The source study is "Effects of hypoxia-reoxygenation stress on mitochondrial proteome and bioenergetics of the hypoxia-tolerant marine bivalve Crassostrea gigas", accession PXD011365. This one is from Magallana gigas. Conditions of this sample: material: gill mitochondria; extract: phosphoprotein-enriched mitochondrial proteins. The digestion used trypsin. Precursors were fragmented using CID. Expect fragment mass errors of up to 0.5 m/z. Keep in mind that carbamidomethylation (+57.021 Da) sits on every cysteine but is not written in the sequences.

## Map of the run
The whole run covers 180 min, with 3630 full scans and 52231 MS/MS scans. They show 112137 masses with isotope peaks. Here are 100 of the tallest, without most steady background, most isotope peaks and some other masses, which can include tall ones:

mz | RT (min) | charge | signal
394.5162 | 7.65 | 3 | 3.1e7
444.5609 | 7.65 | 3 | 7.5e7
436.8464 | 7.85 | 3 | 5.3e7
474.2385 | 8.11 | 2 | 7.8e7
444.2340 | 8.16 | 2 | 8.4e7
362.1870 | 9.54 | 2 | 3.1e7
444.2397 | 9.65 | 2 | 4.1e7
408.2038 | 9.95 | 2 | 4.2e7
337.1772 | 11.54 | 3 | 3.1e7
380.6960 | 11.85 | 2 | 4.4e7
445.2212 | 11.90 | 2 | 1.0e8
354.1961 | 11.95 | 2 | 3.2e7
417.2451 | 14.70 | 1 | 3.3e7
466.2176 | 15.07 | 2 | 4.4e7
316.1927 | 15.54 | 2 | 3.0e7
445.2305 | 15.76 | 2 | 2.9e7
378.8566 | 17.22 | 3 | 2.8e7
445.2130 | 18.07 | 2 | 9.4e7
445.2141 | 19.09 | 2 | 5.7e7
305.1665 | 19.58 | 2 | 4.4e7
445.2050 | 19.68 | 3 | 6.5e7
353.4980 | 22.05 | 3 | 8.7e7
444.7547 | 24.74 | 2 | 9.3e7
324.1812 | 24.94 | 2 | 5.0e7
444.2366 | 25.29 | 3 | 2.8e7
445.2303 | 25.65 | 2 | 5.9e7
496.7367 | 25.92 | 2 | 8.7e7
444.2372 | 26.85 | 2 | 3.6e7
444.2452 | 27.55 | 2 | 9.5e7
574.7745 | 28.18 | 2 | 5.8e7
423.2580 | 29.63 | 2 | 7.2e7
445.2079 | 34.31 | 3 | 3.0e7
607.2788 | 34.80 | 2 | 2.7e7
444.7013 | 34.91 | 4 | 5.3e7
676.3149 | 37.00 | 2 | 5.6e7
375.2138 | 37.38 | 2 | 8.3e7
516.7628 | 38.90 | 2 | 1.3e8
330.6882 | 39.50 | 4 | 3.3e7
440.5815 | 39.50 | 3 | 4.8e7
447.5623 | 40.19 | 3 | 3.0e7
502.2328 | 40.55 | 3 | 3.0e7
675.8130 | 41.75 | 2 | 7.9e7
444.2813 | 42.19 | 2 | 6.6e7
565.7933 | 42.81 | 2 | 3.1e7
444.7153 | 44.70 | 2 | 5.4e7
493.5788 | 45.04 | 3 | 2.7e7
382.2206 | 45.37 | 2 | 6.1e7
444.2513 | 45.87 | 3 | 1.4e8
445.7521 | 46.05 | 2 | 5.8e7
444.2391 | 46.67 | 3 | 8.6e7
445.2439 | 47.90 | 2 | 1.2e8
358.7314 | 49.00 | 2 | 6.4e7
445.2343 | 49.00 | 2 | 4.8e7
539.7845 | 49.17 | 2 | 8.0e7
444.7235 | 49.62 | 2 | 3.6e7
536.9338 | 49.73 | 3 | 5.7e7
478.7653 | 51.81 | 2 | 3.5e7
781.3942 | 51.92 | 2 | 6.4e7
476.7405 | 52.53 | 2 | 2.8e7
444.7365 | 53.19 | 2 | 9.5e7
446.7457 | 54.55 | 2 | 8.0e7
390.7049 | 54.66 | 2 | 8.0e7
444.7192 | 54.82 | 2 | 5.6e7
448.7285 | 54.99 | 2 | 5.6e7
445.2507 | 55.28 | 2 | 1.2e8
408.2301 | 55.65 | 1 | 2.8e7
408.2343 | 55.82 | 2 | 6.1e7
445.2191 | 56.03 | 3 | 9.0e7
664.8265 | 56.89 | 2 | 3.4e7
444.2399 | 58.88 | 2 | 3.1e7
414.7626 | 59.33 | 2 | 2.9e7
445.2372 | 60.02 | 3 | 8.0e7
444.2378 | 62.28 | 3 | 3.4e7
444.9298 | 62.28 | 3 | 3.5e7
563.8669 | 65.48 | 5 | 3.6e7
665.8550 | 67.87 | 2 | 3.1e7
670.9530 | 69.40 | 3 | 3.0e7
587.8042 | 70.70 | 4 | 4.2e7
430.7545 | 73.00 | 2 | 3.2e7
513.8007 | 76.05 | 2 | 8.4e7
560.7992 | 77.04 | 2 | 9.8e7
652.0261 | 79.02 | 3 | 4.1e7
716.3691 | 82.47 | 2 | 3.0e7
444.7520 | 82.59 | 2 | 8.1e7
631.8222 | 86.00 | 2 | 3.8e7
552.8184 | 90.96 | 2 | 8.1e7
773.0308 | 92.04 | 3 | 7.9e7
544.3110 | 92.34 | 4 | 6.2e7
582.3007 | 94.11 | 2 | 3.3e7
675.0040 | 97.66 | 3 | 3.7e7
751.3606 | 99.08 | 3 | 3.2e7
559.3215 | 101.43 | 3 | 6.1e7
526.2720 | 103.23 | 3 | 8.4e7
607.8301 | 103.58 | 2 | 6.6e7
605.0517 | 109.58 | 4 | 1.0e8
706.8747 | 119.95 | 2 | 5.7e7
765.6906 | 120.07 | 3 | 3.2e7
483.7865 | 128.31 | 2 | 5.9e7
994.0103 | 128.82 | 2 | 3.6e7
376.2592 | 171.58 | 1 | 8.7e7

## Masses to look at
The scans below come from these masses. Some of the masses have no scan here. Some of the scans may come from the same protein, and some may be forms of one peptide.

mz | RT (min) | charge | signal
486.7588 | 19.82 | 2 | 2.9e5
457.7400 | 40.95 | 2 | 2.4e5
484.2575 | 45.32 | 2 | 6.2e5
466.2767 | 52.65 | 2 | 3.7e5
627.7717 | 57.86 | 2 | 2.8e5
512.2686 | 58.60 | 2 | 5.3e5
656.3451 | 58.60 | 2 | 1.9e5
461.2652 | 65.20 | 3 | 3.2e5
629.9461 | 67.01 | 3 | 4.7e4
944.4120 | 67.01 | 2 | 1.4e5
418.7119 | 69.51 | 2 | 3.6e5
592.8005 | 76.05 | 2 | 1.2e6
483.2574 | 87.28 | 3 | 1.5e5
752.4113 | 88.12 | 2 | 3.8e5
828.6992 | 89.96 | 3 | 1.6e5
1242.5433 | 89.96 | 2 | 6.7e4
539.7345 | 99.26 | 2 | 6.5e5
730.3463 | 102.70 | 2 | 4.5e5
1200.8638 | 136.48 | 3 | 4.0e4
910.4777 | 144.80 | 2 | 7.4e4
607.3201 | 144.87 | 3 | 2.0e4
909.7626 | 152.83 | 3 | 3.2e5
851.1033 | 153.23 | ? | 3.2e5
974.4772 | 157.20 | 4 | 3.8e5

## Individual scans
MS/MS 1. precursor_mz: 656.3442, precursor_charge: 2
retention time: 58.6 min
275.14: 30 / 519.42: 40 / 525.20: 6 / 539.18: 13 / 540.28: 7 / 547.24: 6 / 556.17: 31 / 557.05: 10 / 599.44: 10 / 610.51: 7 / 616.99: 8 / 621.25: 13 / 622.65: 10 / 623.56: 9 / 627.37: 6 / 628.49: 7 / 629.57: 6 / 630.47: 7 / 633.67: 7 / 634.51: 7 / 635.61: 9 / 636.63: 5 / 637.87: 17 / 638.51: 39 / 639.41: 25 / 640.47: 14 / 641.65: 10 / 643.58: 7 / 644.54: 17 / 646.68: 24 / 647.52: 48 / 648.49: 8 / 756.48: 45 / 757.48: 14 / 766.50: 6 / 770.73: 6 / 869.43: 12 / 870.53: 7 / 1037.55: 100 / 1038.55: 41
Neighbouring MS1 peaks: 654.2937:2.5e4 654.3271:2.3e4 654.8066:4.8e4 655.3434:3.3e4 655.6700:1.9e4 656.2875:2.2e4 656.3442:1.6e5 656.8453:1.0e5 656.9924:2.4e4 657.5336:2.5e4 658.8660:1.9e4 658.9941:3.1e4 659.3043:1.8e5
Suggested sequence: NCPAIVPLSGQR
Certainty: 90%
Lower-ranked matches: -
Matched peaks:
ion	m/z
y7	756.48
y8	869.43
y10	1037.55
y10++	519.42
y11++	599.44
b2	275.14
b5	556.17
b5-NH3	539.18
a6	627.37
p-H2O++	647.52
b5 isotope	557.05
y7 isotope	757.48
y8 isotope	870.53
y10 isotope	1038.55

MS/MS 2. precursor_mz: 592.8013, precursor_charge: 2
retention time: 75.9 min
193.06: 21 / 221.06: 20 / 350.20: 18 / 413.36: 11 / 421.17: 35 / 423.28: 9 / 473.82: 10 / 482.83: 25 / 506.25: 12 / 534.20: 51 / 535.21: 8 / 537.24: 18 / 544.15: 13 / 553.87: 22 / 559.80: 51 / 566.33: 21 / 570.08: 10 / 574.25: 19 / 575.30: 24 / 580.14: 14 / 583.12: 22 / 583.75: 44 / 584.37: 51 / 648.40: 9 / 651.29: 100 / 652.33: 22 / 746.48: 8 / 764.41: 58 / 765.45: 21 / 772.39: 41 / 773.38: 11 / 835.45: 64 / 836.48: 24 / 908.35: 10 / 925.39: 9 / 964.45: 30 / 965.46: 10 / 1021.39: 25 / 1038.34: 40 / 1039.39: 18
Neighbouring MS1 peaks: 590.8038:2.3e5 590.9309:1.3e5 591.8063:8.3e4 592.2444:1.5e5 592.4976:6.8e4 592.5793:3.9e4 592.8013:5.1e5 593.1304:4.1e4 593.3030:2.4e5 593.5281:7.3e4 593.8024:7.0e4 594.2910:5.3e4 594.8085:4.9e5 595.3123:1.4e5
Suggested sequence: GYEAINNYIK
Certainty: 99%
Lower-ranked matches: -
Matched peaks:
ion	m/z
y3	423.28
y4	537.24
y5	651.29
y6	764.41
y7	835.45
y8	964.45
y8++	482.83
b2	221.06
b3	350.20
b4	421.17
b5	534.20
b6	648.40
b8	925.39
b9	1038.34
y8-H2O++	473.82
b8-NH3	908.35
b9-NH3	1021.39
a2	193.06
a5	506.25
p-H2O++	583.75
b5 isotope	535.21
y5 isotope	652.33
y6 isotope	765.45
y7 isotope	836.48
y8 isotope	965.46
b9 isotope	1039.39

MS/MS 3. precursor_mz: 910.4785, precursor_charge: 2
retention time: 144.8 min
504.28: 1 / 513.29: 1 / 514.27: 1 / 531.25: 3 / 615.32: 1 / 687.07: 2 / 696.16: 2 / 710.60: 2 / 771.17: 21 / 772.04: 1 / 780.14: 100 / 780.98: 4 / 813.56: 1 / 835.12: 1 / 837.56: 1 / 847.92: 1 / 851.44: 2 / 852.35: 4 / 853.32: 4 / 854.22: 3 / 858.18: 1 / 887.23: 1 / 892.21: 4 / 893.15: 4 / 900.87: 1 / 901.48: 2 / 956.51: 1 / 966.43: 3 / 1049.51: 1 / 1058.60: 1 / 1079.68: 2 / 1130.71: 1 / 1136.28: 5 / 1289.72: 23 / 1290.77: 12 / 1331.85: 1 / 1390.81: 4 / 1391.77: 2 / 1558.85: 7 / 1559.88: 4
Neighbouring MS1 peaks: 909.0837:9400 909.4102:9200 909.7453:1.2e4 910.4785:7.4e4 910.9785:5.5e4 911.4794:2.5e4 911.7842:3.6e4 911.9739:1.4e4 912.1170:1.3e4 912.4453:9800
Suggested sequence: NFPATPLLDYAIEVEK
Certainty: 99%
Lower-ranked matches: -
Matched peaks:
ion	m/z
y4	504.28
y7	851.44
y8	966.43
y11	1289.72
y12	1390.81
y12++	696.16
y14	1558.85
y14++	780.14
y15++	853.32
b5	531.25
y12-H2O++	687.07
y14-H2O++	771.17
b5-H2O	513.29
y11 isotope	1290.77
y12 isotope	1391.77
y14 isotope	1559.88

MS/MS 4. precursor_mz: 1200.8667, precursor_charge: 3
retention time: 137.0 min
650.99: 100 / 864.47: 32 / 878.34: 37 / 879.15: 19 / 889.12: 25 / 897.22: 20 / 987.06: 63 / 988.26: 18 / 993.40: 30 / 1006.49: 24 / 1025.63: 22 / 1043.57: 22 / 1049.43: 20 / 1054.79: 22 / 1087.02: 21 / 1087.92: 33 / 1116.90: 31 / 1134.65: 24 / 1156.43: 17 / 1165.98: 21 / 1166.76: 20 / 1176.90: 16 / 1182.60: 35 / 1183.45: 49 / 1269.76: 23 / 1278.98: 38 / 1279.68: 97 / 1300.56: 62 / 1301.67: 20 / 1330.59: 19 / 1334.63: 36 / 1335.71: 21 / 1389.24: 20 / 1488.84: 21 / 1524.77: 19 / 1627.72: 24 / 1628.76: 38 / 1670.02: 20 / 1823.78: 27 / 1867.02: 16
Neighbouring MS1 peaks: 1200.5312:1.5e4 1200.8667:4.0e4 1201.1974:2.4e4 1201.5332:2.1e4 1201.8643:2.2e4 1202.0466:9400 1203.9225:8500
Suggested sequence: unidentified

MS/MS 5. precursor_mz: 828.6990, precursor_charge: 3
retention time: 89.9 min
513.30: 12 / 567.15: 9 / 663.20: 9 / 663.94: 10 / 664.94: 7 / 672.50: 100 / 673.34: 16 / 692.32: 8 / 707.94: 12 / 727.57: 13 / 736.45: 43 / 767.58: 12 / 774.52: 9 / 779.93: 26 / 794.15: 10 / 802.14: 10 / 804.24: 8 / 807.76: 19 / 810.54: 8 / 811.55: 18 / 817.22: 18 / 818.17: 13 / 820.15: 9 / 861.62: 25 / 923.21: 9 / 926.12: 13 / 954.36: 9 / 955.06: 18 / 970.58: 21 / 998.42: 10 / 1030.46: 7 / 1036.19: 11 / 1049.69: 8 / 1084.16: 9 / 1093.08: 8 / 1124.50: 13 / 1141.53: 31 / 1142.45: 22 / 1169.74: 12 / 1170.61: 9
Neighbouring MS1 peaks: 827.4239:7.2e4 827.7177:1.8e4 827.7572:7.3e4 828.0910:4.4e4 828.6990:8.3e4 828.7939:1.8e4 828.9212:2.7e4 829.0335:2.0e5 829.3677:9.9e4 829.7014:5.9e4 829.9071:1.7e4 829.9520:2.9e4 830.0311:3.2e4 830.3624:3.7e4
Suggested sequence: DLANYGEYSGAPSEQQTYEYAK
Certainty: 99%
Lower-ranked matches: -
Matched peaks:
ion	m/z
y6	774.52
y8	1030.46
y11++	672.50
y12++	707.94
y13++	736.45
y14++	779.93
y15++	861.62
y16++	926.12
y17++	954.36
y18++	1036.19
y19++	1093.08
b11	1141.53
b21++	1169.74
b11 isotope	1142.45

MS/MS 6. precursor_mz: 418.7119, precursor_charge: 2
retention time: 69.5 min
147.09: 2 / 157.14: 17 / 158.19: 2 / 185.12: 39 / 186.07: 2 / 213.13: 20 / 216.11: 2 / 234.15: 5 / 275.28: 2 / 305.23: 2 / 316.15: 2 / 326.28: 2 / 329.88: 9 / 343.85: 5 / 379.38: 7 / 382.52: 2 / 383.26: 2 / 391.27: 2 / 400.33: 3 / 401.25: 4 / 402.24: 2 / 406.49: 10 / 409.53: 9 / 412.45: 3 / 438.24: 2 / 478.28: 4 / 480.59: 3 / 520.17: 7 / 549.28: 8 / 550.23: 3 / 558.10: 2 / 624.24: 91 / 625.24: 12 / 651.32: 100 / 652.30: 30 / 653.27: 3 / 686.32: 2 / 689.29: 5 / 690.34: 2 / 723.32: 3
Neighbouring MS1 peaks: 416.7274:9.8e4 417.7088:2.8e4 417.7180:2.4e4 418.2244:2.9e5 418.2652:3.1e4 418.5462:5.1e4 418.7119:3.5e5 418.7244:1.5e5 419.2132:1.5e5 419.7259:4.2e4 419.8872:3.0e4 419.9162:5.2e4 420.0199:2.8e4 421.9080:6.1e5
Suggested sequence: IADVGM(ox)SK
Certainty: 35%
Lower-ranked matches: (ac)-SSVDKMK, 10%; something else, 55%
Another sequence also explains some of the peaks.
Matched peaks for the first candidate:
ion	m/z
y1	147.09
y2	234.15
y7	723.32
b2	185.12
y5-NH3	520.17
a2	157.14
p-H2O++	409.53

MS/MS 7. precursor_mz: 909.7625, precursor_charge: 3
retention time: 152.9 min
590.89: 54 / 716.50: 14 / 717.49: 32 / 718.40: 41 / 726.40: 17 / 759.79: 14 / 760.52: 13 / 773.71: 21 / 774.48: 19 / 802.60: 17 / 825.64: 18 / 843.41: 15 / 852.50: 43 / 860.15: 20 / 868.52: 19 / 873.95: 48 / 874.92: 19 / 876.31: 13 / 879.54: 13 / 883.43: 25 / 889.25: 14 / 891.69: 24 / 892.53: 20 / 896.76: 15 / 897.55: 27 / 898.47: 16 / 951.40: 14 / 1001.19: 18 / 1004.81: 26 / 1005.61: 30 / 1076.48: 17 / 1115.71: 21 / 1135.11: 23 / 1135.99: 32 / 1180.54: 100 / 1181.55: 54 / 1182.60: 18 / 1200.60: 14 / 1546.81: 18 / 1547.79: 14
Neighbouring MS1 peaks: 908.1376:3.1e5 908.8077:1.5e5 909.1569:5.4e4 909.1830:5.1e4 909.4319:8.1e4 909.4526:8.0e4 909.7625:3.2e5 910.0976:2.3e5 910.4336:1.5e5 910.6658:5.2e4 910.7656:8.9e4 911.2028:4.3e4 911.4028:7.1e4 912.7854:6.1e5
Suggested sequence: DKYPDVPFDVEEIPEEVSEFESK
Certainty: 90%
Lower-ranked matches: -
Matched peaks:
ion	m/z
y6	726.40
y10	1180.54
y10++	590.89
y15++	883.43
y17++	1005.61
b6	718.40
y7 or y14++	825.64
y10 isotope	1181.55

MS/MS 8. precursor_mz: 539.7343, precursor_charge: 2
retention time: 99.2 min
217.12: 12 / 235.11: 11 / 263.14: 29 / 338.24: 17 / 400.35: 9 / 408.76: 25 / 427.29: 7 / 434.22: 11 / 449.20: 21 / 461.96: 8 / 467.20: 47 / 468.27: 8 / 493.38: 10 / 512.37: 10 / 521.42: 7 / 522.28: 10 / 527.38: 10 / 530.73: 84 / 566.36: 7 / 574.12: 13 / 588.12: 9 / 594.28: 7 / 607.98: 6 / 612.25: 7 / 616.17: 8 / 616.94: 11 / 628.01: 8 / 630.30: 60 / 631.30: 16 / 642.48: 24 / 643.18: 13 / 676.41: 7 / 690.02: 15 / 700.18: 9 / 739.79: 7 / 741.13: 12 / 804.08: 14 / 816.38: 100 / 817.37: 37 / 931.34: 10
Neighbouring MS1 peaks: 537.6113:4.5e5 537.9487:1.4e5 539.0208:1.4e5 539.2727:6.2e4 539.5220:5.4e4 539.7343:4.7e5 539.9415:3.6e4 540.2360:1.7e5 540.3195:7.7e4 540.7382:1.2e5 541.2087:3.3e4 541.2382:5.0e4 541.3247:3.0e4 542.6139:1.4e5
Suggested sequence: FDWYEYR
Certainty: 99%
Lower-ranked matches: -
Matched peaks:
ion	m/z
y2	338.24
y3	467.20
y4	630.30
y5	816.38
y5++	408.76
y6	931.34
b2	263.14
b3	449.20
b4-H2O	594.28
a2	235.11
p-H2O++	530.73
y3 isotope	468.27
y4 isotope	631.30
y5 isotope	817.37

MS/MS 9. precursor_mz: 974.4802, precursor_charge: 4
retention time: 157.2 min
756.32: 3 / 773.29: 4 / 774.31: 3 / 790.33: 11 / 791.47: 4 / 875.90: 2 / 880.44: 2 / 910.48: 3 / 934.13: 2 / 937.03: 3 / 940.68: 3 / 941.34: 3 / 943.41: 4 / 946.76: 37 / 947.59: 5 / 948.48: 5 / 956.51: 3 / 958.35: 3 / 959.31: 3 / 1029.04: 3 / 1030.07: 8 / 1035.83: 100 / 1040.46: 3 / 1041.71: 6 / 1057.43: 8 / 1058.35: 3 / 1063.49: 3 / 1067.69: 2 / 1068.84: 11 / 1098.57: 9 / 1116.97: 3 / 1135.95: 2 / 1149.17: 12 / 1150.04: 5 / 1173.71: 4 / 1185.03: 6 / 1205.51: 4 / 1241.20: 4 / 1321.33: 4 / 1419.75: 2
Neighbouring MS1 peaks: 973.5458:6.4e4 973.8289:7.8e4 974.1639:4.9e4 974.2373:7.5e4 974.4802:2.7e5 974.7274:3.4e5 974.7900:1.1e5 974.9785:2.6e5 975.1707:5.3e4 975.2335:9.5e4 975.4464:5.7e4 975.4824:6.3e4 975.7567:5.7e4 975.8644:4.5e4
Suggested sequence: NDLSNFVPAVPVCAITNDAYQFAVYHPELDCLLK picked at isotope +1
Certainty: 85%
Lower-ranked matches: something else, 15%
Matched peaks:
ion	m/z
y17++	1041.71
y18++	1098.57
y19++	1149.17
y20++	1205.51
y21++	1241.20
y22++	1321.33
y24+++	946.76
y27+++	1035.83
y28+++	1068.84
b7	790.33
b9	958.35
b10	1057.43
b7-NH3	773.29
b9-NH3	941.34
b10-NH3	1040.46
b7 isotope	791.47
b10 isotope	1058.35

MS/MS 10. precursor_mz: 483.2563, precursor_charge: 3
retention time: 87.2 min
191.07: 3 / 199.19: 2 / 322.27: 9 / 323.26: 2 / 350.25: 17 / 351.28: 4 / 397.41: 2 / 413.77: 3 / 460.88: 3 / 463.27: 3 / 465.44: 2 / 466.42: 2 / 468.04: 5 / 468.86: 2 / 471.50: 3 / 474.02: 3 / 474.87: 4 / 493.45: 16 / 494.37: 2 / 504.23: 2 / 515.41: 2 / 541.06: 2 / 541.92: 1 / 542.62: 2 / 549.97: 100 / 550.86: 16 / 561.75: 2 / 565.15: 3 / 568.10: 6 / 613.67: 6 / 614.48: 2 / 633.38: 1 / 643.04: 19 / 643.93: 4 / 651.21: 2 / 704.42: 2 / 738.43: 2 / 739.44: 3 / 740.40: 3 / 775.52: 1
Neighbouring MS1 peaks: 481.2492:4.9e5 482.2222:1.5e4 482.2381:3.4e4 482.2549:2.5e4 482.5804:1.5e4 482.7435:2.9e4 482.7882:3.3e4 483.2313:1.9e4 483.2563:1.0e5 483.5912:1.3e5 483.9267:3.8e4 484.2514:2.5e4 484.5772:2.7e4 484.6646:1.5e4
Suggested sequence: YWLPLAAENKDK
Certainty: 99%
Lower-ranked matches: -
Matched peaks:
ion	m/z
y6	704.42
y9++	493.45
y10++	549.97
y11++	643.04
b2	350.25
b3	463.27
a2	322.27
b2 isotope	351.28

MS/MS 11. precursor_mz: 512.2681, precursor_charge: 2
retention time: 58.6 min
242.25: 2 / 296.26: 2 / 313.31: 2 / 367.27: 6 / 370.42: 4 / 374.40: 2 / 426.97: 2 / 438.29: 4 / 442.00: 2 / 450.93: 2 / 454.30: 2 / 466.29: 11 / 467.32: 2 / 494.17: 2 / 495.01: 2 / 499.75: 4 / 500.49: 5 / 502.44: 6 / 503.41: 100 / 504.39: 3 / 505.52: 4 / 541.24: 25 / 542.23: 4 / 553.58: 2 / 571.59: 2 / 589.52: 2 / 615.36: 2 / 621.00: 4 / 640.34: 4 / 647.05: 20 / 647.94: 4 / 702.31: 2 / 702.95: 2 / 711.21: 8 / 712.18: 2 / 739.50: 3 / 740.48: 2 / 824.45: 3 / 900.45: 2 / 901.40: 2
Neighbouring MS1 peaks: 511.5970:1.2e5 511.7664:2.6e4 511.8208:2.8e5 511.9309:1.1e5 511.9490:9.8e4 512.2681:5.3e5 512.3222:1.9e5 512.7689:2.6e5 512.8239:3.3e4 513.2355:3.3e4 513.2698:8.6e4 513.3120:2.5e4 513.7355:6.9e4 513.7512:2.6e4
Suggested sequence: QAIAVSFCK
Certainty: 99%
Lower-ranked matches: -
Matched peaks:
ion	m/z
y4	541.24
y5	640.34
y6	711.21
y7	824.45
b3-NH3	296.26
b4-NH3	367.27
b5-NH3	466.29
p-H2O++	503.41
b5-NH3 isotope	467.32
y4 isotope	542.23
y6 isotope	712.18

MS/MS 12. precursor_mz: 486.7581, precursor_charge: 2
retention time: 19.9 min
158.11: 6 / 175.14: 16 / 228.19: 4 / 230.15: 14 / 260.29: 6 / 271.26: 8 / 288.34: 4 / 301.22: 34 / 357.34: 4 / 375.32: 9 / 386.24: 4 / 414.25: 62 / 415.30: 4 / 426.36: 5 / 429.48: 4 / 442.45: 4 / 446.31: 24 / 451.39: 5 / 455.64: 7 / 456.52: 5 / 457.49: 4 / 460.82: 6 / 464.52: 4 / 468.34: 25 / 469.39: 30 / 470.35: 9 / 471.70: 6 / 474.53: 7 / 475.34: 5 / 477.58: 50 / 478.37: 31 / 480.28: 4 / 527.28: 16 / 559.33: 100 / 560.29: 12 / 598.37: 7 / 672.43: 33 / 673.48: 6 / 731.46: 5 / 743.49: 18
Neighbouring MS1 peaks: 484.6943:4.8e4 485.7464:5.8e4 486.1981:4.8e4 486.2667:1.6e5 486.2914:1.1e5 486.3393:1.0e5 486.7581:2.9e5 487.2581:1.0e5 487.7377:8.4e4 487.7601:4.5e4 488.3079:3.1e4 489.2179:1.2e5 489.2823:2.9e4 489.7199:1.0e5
Suggested sequence: NDAIIANNK
Certainty: 99%
Lower-ranked matches: -
Matched peaks:
ion	m/z
y3	375.32
y4	446.31
y5	559.33
y6	672.43
y7	743.49
b2	230.15
b3	301.22
b4	414.25
b5	527.28
b6	598.37
a4	386.24
p-H2O++	477.58
b4 isotope	415.30
y5 isotope	560.29
y6 isotope	673.48

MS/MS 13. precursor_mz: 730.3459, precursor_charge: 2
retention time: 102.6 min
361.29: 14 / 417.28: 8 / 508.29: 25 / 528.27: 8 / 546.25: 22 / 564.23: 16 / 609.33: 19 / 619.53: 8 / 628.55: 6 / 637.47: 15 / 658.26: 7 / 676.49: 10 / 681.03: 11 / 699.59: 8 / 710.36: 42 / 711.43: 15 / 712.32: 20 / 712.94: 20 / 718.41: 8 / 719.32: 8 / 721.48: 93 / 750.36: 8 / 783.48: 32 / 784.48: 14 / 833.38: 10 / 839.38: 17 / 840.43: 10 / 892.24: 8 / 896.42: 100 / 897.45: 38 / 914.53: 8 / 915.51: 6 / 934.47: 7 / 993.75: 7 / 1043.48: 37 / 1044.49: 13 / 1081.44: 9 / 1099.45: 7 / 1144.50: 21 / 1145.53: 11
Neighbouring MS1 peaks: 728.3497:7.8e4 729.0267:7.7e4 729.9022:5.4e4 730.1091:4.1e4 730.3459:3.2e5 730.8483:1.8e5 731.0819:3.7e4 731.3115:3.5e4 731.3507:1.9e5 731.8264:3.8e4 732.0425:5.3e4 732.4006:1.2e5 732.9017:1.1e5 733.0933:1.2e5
Suggested sequence: VSETFGETTFWR
Certainty: 99%
Lower-ranked matches: -
Matched peaks:
ion	m/z
y2	361.29
y3	508.29
y4	609.33
y5	710.36
y6	839.38
y7	896.42
y8	1043.48
y9	1144.50
y10++	637.47
y11++	681.03
b4	417.28
b5	564.23
b7	750.36
b10	1099.45
b5-H2O	546.25
b8-H2O	833.38
b9-H2O	934.47
b10-H2O	1081.44
p-H2O++	721.48
y5 isotope	711.43
y6 isotope	840.43
y7 isotope	897.45
y8 isotope	1044.49
y9 isotope	1145.53

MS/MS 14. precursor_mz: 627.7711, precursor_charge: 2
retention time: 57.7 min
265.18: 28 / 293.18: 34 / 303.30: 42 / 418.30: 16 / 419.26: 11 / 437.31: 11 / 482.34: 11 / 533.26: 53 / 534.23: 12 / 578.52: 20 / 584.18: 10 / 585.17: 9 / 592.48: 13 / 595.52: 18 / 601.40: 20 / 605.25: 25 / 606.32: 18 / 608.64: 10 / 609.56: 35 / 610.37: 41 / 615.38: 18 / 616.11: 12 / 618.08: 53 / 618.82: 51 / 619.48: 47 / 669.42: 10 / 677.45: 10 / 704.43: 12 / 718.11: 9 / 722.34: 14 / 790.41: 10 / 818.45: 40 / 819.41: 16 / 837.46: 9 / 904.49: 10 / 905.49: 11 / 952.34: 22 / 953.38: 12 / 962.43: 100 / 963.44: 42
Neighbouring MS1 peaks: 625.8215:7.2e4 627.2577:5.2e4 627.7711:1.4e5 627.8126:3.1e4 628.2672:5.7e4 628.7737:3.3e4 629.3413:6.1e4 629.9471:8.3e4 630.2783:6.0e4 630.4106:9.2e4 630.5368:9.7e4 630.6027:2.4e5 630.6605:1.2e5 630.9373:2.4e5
Suggested sequence: YEGSWVDDQR
Certainty: 99%
Lower-ranked matches: -
Matched peaks:
ion	m/z
y2	303.30
y3	418.30
y4	533.26
y6	818.45
y7	905.49
y8	962.43
b2	293.18
b4	437.31
b6	722.34
b7	837.46
b8	952.34
b5-H2O	605.25
b6-H2O	704.43
a2	265.18
p-H2O++	618.82
y4 isotope	534.23
b8 isotope	953.38
y8 isotope	963.44

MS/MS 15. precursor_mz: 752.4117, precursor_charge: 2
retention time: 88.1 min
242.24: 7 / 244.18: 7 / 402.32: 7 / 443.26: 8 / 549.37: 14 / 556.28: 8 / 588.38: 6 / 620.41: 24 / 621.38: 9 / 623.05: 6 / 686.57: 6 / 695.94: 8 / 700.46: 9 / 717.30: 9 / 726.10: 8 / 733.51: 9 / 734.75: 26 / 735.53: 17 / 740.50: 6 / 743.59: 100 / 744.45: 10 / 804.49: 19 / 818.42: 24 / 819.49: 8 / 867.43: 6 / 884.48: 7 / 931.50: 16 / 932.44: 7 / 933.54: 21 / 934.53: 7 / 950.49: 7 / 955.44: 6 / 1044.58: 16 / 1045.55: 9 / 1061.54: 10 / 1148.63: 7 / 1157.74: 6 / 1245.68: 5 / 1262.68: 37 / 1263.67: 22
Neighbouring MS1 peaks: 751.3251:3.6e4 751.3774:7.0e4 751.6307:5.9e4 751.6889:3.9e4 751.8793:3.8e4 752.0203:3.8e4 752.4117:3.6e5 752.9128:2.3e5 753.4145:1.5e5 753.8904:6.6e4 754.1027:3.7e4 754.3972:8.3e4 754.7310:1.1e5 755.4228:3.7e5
Suggested sequence: LQNSQEAIAFAALK
Certainty: 99%
Lower-ranked matches: -
Matched peaks:
ion	m/z
y4	402.32
y5	549.37
y6	620.41
y7	733.51
y8	804.49
y9	933.54
y10	1061.54
y11	1148.63
y12	1262.68
y13++	695.94
b4	443.26
b6	700.46
b8	884.48
b9	955.44
y10-NH3	1044.58
y12-NH3	1245.68
b8-NH3	867.43
p-H2O++	743.59
y6 isotope	621.38
y9 isotope	934.53
y10-NH3 isotope	1045.55
y12 isotope	1263.67

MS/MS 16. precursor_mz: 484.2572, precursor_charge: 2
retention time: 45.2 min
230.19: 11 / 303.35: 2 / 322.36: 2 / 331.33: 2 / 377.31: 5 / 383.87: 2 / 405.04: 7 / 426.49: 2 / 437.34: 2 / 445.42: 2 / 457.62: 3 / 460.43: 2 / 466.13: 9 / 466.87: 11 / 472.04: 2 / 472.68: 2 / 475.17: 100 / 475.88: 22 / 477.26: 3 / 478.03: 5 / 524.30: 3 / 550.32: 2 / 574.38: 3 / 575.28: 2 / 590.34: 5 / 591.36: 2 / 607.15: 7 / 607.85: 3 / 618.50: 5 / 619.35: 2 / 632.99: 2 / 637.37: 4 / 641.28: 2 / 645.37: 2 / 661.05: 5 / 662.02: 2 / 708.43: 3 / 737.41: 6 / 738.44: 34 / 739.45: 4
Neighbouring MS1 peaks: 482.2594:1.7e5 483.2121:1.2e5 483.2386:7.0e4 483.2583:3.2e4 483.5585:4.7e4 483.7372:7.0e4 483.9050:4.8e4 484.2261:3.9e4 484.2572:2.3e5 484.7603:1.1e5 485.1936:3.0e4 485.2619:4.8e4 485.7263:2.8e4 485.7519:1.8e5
Suggested sequence: TQTLFTEK
Certainty: 55%
Lower-ranked matches: something else, 45%
Matched peaks:
ion	m/z
y3	377.31
y4	524.30
y5	637.37
y6	738.44
b2	230.19
b5-NH3	574.38
p-H2O++	475.17
y6 isotope	739.45

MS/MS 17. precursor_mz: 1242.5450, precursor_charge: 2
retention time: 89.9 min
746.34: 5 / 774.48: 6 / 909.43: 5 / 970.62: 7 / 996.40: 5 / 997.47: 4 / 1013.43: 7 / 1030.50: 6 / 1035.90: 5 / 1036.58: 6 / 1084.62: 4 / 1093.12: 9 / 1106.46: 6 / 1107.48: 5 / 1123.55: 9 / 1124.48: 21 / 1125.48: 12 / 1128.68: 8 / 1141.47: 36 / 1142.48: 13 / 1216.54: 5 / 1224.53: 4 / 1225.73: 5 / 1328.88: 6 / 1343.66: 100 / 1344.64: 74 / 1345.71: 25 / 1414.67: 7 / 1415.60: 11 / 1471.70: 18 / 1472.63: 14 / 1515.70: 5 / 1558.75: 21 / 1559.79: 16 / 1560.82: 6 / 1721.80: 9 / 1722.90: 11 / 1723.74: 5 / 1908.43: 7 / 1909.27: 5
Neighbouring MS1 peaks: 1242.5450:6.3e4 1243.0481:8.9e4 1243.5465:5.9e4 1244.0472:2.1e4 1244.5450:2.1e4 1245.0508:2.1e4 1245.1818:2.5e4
The same neutral mass as scan 5, in a different charge state and at about the same time. Recurring here: that scan's b11, y6, y8, y18++ and y19++.
Suggested sequence: DLANYGEYSGAPSEQQTYEYAK
Certainty: 90%
Lower-ranked matches: -
Matched peaks:
ion	m/z
y6	774.48
y8	1030.50
y11	1343.66
y12	1414.67
y13	1471.70
y14	1558.75
y15	1721.80
y18++	1035.90
y19++	1093.12
y20++	1128.68
b9	1013.43
b11	1141.47
b7-NH3	746.34
b8-NH3	909.43
b9-NH3	996.40
b11-H2O	1123.55
b11-NH3	1124.48
b11-NH3 isotope	1125.48
y11 isotope	1344.64
y13 isotope	1472.63
y14 isotope	1559.79
y15 isotope	1722.90

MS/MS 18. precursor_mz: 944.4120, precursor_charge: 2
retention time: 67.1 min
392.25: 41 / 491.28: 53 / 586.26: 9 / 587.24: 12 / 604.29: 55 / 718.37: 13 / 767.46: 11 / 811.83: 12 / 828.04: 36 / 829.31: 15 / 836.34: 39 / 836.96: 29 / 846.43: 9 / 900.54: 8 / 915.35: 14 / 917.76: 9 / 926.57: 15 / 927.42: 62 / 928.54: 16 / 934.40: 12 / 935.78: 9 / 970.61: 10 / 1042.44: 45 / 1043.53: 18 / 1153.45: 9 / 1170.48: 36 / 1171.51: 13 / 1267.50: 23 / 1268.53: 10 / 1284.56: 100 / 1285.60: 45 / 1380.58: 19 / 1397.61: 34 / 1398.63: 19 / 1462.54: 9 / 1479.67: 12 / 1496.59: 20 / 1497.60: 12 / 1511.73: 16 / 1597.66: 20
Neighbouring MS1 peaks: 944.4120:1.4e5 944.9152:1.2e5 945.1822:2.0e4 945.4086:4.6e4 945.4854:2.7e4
Suggested sequence: SECNLNQDCYIVTGSK
Certainty: 99%
Lower-ranked matches: -
Matched peaks:
ion	m/z
y4	392.25
y5	491.28
y7	767.46
y8	927.42
y9	1042.44
y10	1170.48
y11	1284.56
y12	1397.61
y13	1511.73
y14++	836.34
b6	718.37
b7	846.43
b12	1496.59
b13	1597.66
y10-NH3	1153.45
b5-H2O	586.26
b5-NH3	587.24
b7-NH3	829.31
b12-NH3	1479.67
b5 or y6	604.29
b10-NH3 or y11-NH3	1267.50
b11-NH3 or y12-NH3	1380.58
y8 isotope	928.54
y9 isotope	1043.53
y10 isotope	1171.51
y11 isotope	1285.60
y12 isotope	1398.63
b12 isotope	1497.60

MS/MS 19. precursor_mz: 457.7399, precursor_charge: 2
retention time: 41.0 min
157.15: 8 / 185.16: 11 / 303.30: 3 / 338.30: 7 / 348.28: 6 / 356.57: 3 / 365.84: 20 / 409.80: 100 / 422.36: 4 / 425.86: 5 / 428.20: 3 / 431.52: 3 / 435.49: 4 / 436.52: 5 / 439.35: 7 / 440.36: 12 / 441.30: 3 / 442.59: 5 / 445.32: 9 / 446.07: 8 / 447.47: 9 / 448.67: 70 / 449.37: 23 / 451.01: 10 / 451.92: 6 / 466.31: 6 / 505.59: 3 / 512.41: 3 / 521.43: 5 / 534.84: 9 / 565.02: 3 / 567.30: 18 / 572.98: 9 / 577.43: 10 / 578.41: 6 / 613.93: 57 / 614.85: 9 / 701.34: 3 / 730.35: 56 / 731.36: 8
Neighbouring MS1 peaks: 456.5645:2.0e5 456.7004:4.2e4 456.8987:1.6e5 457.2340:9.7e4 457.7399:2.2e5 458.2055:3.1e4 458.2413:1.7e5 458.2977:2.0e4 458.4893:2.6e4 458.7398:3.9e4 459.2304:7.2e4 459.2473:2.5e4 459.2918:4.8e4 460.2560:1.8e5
Suggested sequence: ALYTQYR
Certainty: 99%
Lower-ranked matches: -
Matched peaks:
ion	m/z
y2	338.30
y3	466.31
y4	567.30
y5	730.35
y5++	365.84
y6++	422.36
b2	185.16
b3	348.28
b5	577.43
p-H2O++	448.67
y5 isotope	731.36

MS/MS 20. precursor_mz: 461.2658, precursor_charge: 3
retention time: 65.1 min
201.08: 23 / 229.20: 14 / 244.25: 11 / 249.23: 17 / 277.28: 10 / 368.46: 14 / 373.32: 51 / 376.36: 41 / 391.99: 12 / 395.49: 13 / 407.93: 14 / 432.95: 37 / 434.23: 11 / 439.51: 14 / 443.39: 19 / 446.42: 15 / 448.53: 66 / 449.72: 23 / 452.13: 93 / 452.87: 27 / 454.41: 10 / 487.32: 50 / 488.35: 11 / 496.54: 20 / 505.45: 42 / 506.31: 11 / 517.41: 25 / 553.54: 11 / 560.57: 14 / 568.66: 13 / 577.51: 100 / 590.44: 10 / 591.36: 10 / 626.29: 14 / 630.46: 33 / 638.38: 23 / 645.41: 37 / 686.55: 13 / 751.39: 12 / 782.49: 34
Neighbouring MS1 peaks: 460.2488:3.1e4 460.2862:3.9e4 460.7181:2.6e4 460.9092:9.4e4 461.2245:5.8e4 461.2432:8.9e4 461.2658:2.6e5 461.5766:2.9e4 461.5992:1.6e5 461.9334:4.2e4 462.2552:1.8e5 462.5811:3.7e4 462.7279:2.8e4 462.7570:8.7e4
Suggested sequence: DLSKPIGALNPTR
Certainty: 90%
Lower-ranked matches: -
Matched peaks:
ion	m/z
y3	373.32
y4	487.32
y4++	244.25
y11++	577.51
b2	229.20
b8	782.49
b8++	391.99
b9++	448.53
b10++	505.45
b9-H2O++	439.51
b10-H2O++	496.54
y4 isotope	488.35

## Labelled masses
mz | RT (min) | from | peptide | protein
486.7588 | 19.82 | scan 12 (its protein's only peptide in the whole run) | NDAIIANNK | Uncharacterized protein (K1RJA4) (rests on one peptide)
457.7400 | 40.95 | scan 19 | ALYTQYR | ATP-citrate synthase (A0A8W8J5S9)
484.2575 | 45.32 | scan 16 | TQTLFTEK (uncertain) | ATP-citrate synthase (A0A8W8J5S9), if the peptide is right
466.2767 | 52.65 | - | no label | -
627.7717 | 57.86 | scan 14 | YEGSWVDDQR | Radial spoke head 1 homolog (A0A8W8L4C8)
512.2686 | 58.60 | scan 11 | QAIAVSFCK | Uncharacterized protein (A0A8W8LN59)
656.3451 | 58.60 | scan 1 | NCPAIVPLSGQR | Uncharacterized protein (A0A8W8LQE4)
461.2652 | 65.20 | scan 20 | DLSKPIGALNPTR | Neurobeachin (K1QW39)
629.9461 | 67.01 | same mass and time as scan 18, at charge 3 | SECNLNQDCYIVTGSK | Neurobeachin (K1QW39)
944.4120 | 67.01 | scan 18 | SECNLNQDCYIVTGSK | Neurobeachin (K1QW39)
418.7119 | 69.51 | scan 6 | IADVGM(ox)SK (only a guess) | -
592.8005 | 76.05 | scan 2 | GYEAINNYIK | Uncharacterized protein (A0A8W8LN59)
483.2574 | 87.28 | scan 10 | YWLPLAAENKDK | Uncharacterized protein (A0A8W8LQE4)
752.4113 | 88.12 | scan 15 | LQNSQEAIAFAALK | Uncharacterized protein (A0A8W8LN59)
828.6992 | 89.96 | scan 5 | DLANYGEYSGAPSEQQTYEYAK | ATP-citrate synthase (A0A8W8J5S9)
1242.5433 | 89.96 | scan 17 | DLANYGEYSGAPSEQQTYEYAK | ATP-citrate synthase (A0A8W8J5S9)
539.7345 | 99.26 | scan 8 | FDWYEYR | Uncharacterized protein (A0A8W8LN59)
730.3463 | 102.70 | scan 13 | VSETFGETTFWR | Uncharacterized protein (A0A8W8LN59)
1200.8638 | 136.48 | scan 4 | no label | -
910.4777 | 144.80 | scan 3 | NFPATPLLDYAIEVEK | ATP-citrate synthase (A0A8W8J5S9)
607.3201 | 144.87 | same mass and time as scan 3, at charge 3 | NFPATPLLDYAIEVEK | ATP-citrate synthase (A0A8W8J5S9)
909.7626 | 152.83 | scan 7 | DKYPDVPFDVEEIPEEVSEFESK | Uncharacterized protein (A0A8W8LQE4)
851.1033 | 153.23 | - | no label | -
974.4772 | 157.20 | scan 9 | NDLSNFVPAVPVCAITNDAYQFAVYHPELDCLLK picked at isotope +1 | Uncharacterized protein (A0A8W8LN59)

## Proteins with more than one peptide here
- Scans 1, 7 and 10: 3 peptides of Uncharacterized protein (A0A8W8LQE4, Magallana gigas). These scans cover residues 155-166, 223-245 and 630-641 of its 904 residues.
- Scans 2, 8, 9, 11, 13 and 15: 6 peptides of Uncharacterized protein (A0A8W8LN59, Magallana gigas). These scans cover residues 67-85, 106-115, 120-133, 292-300 and 312-345 of its 434 residues.
- Scans 3, 5, 17 and 19: 3 peptides of ATP-citrate synthase (A0A8W8J5S9, Magallana gigas). These scans cover residues 184-190, 297-318 and 1002-1017 of its 1114 residues. Scan 16 may belong here too.
- Scans 18 and 20: 2 peptides of Neurobeachin (CGI_10022554, K1QW39, Magallana gigas). These scans cover residues 221-233 and 606-621 of its 823 residues.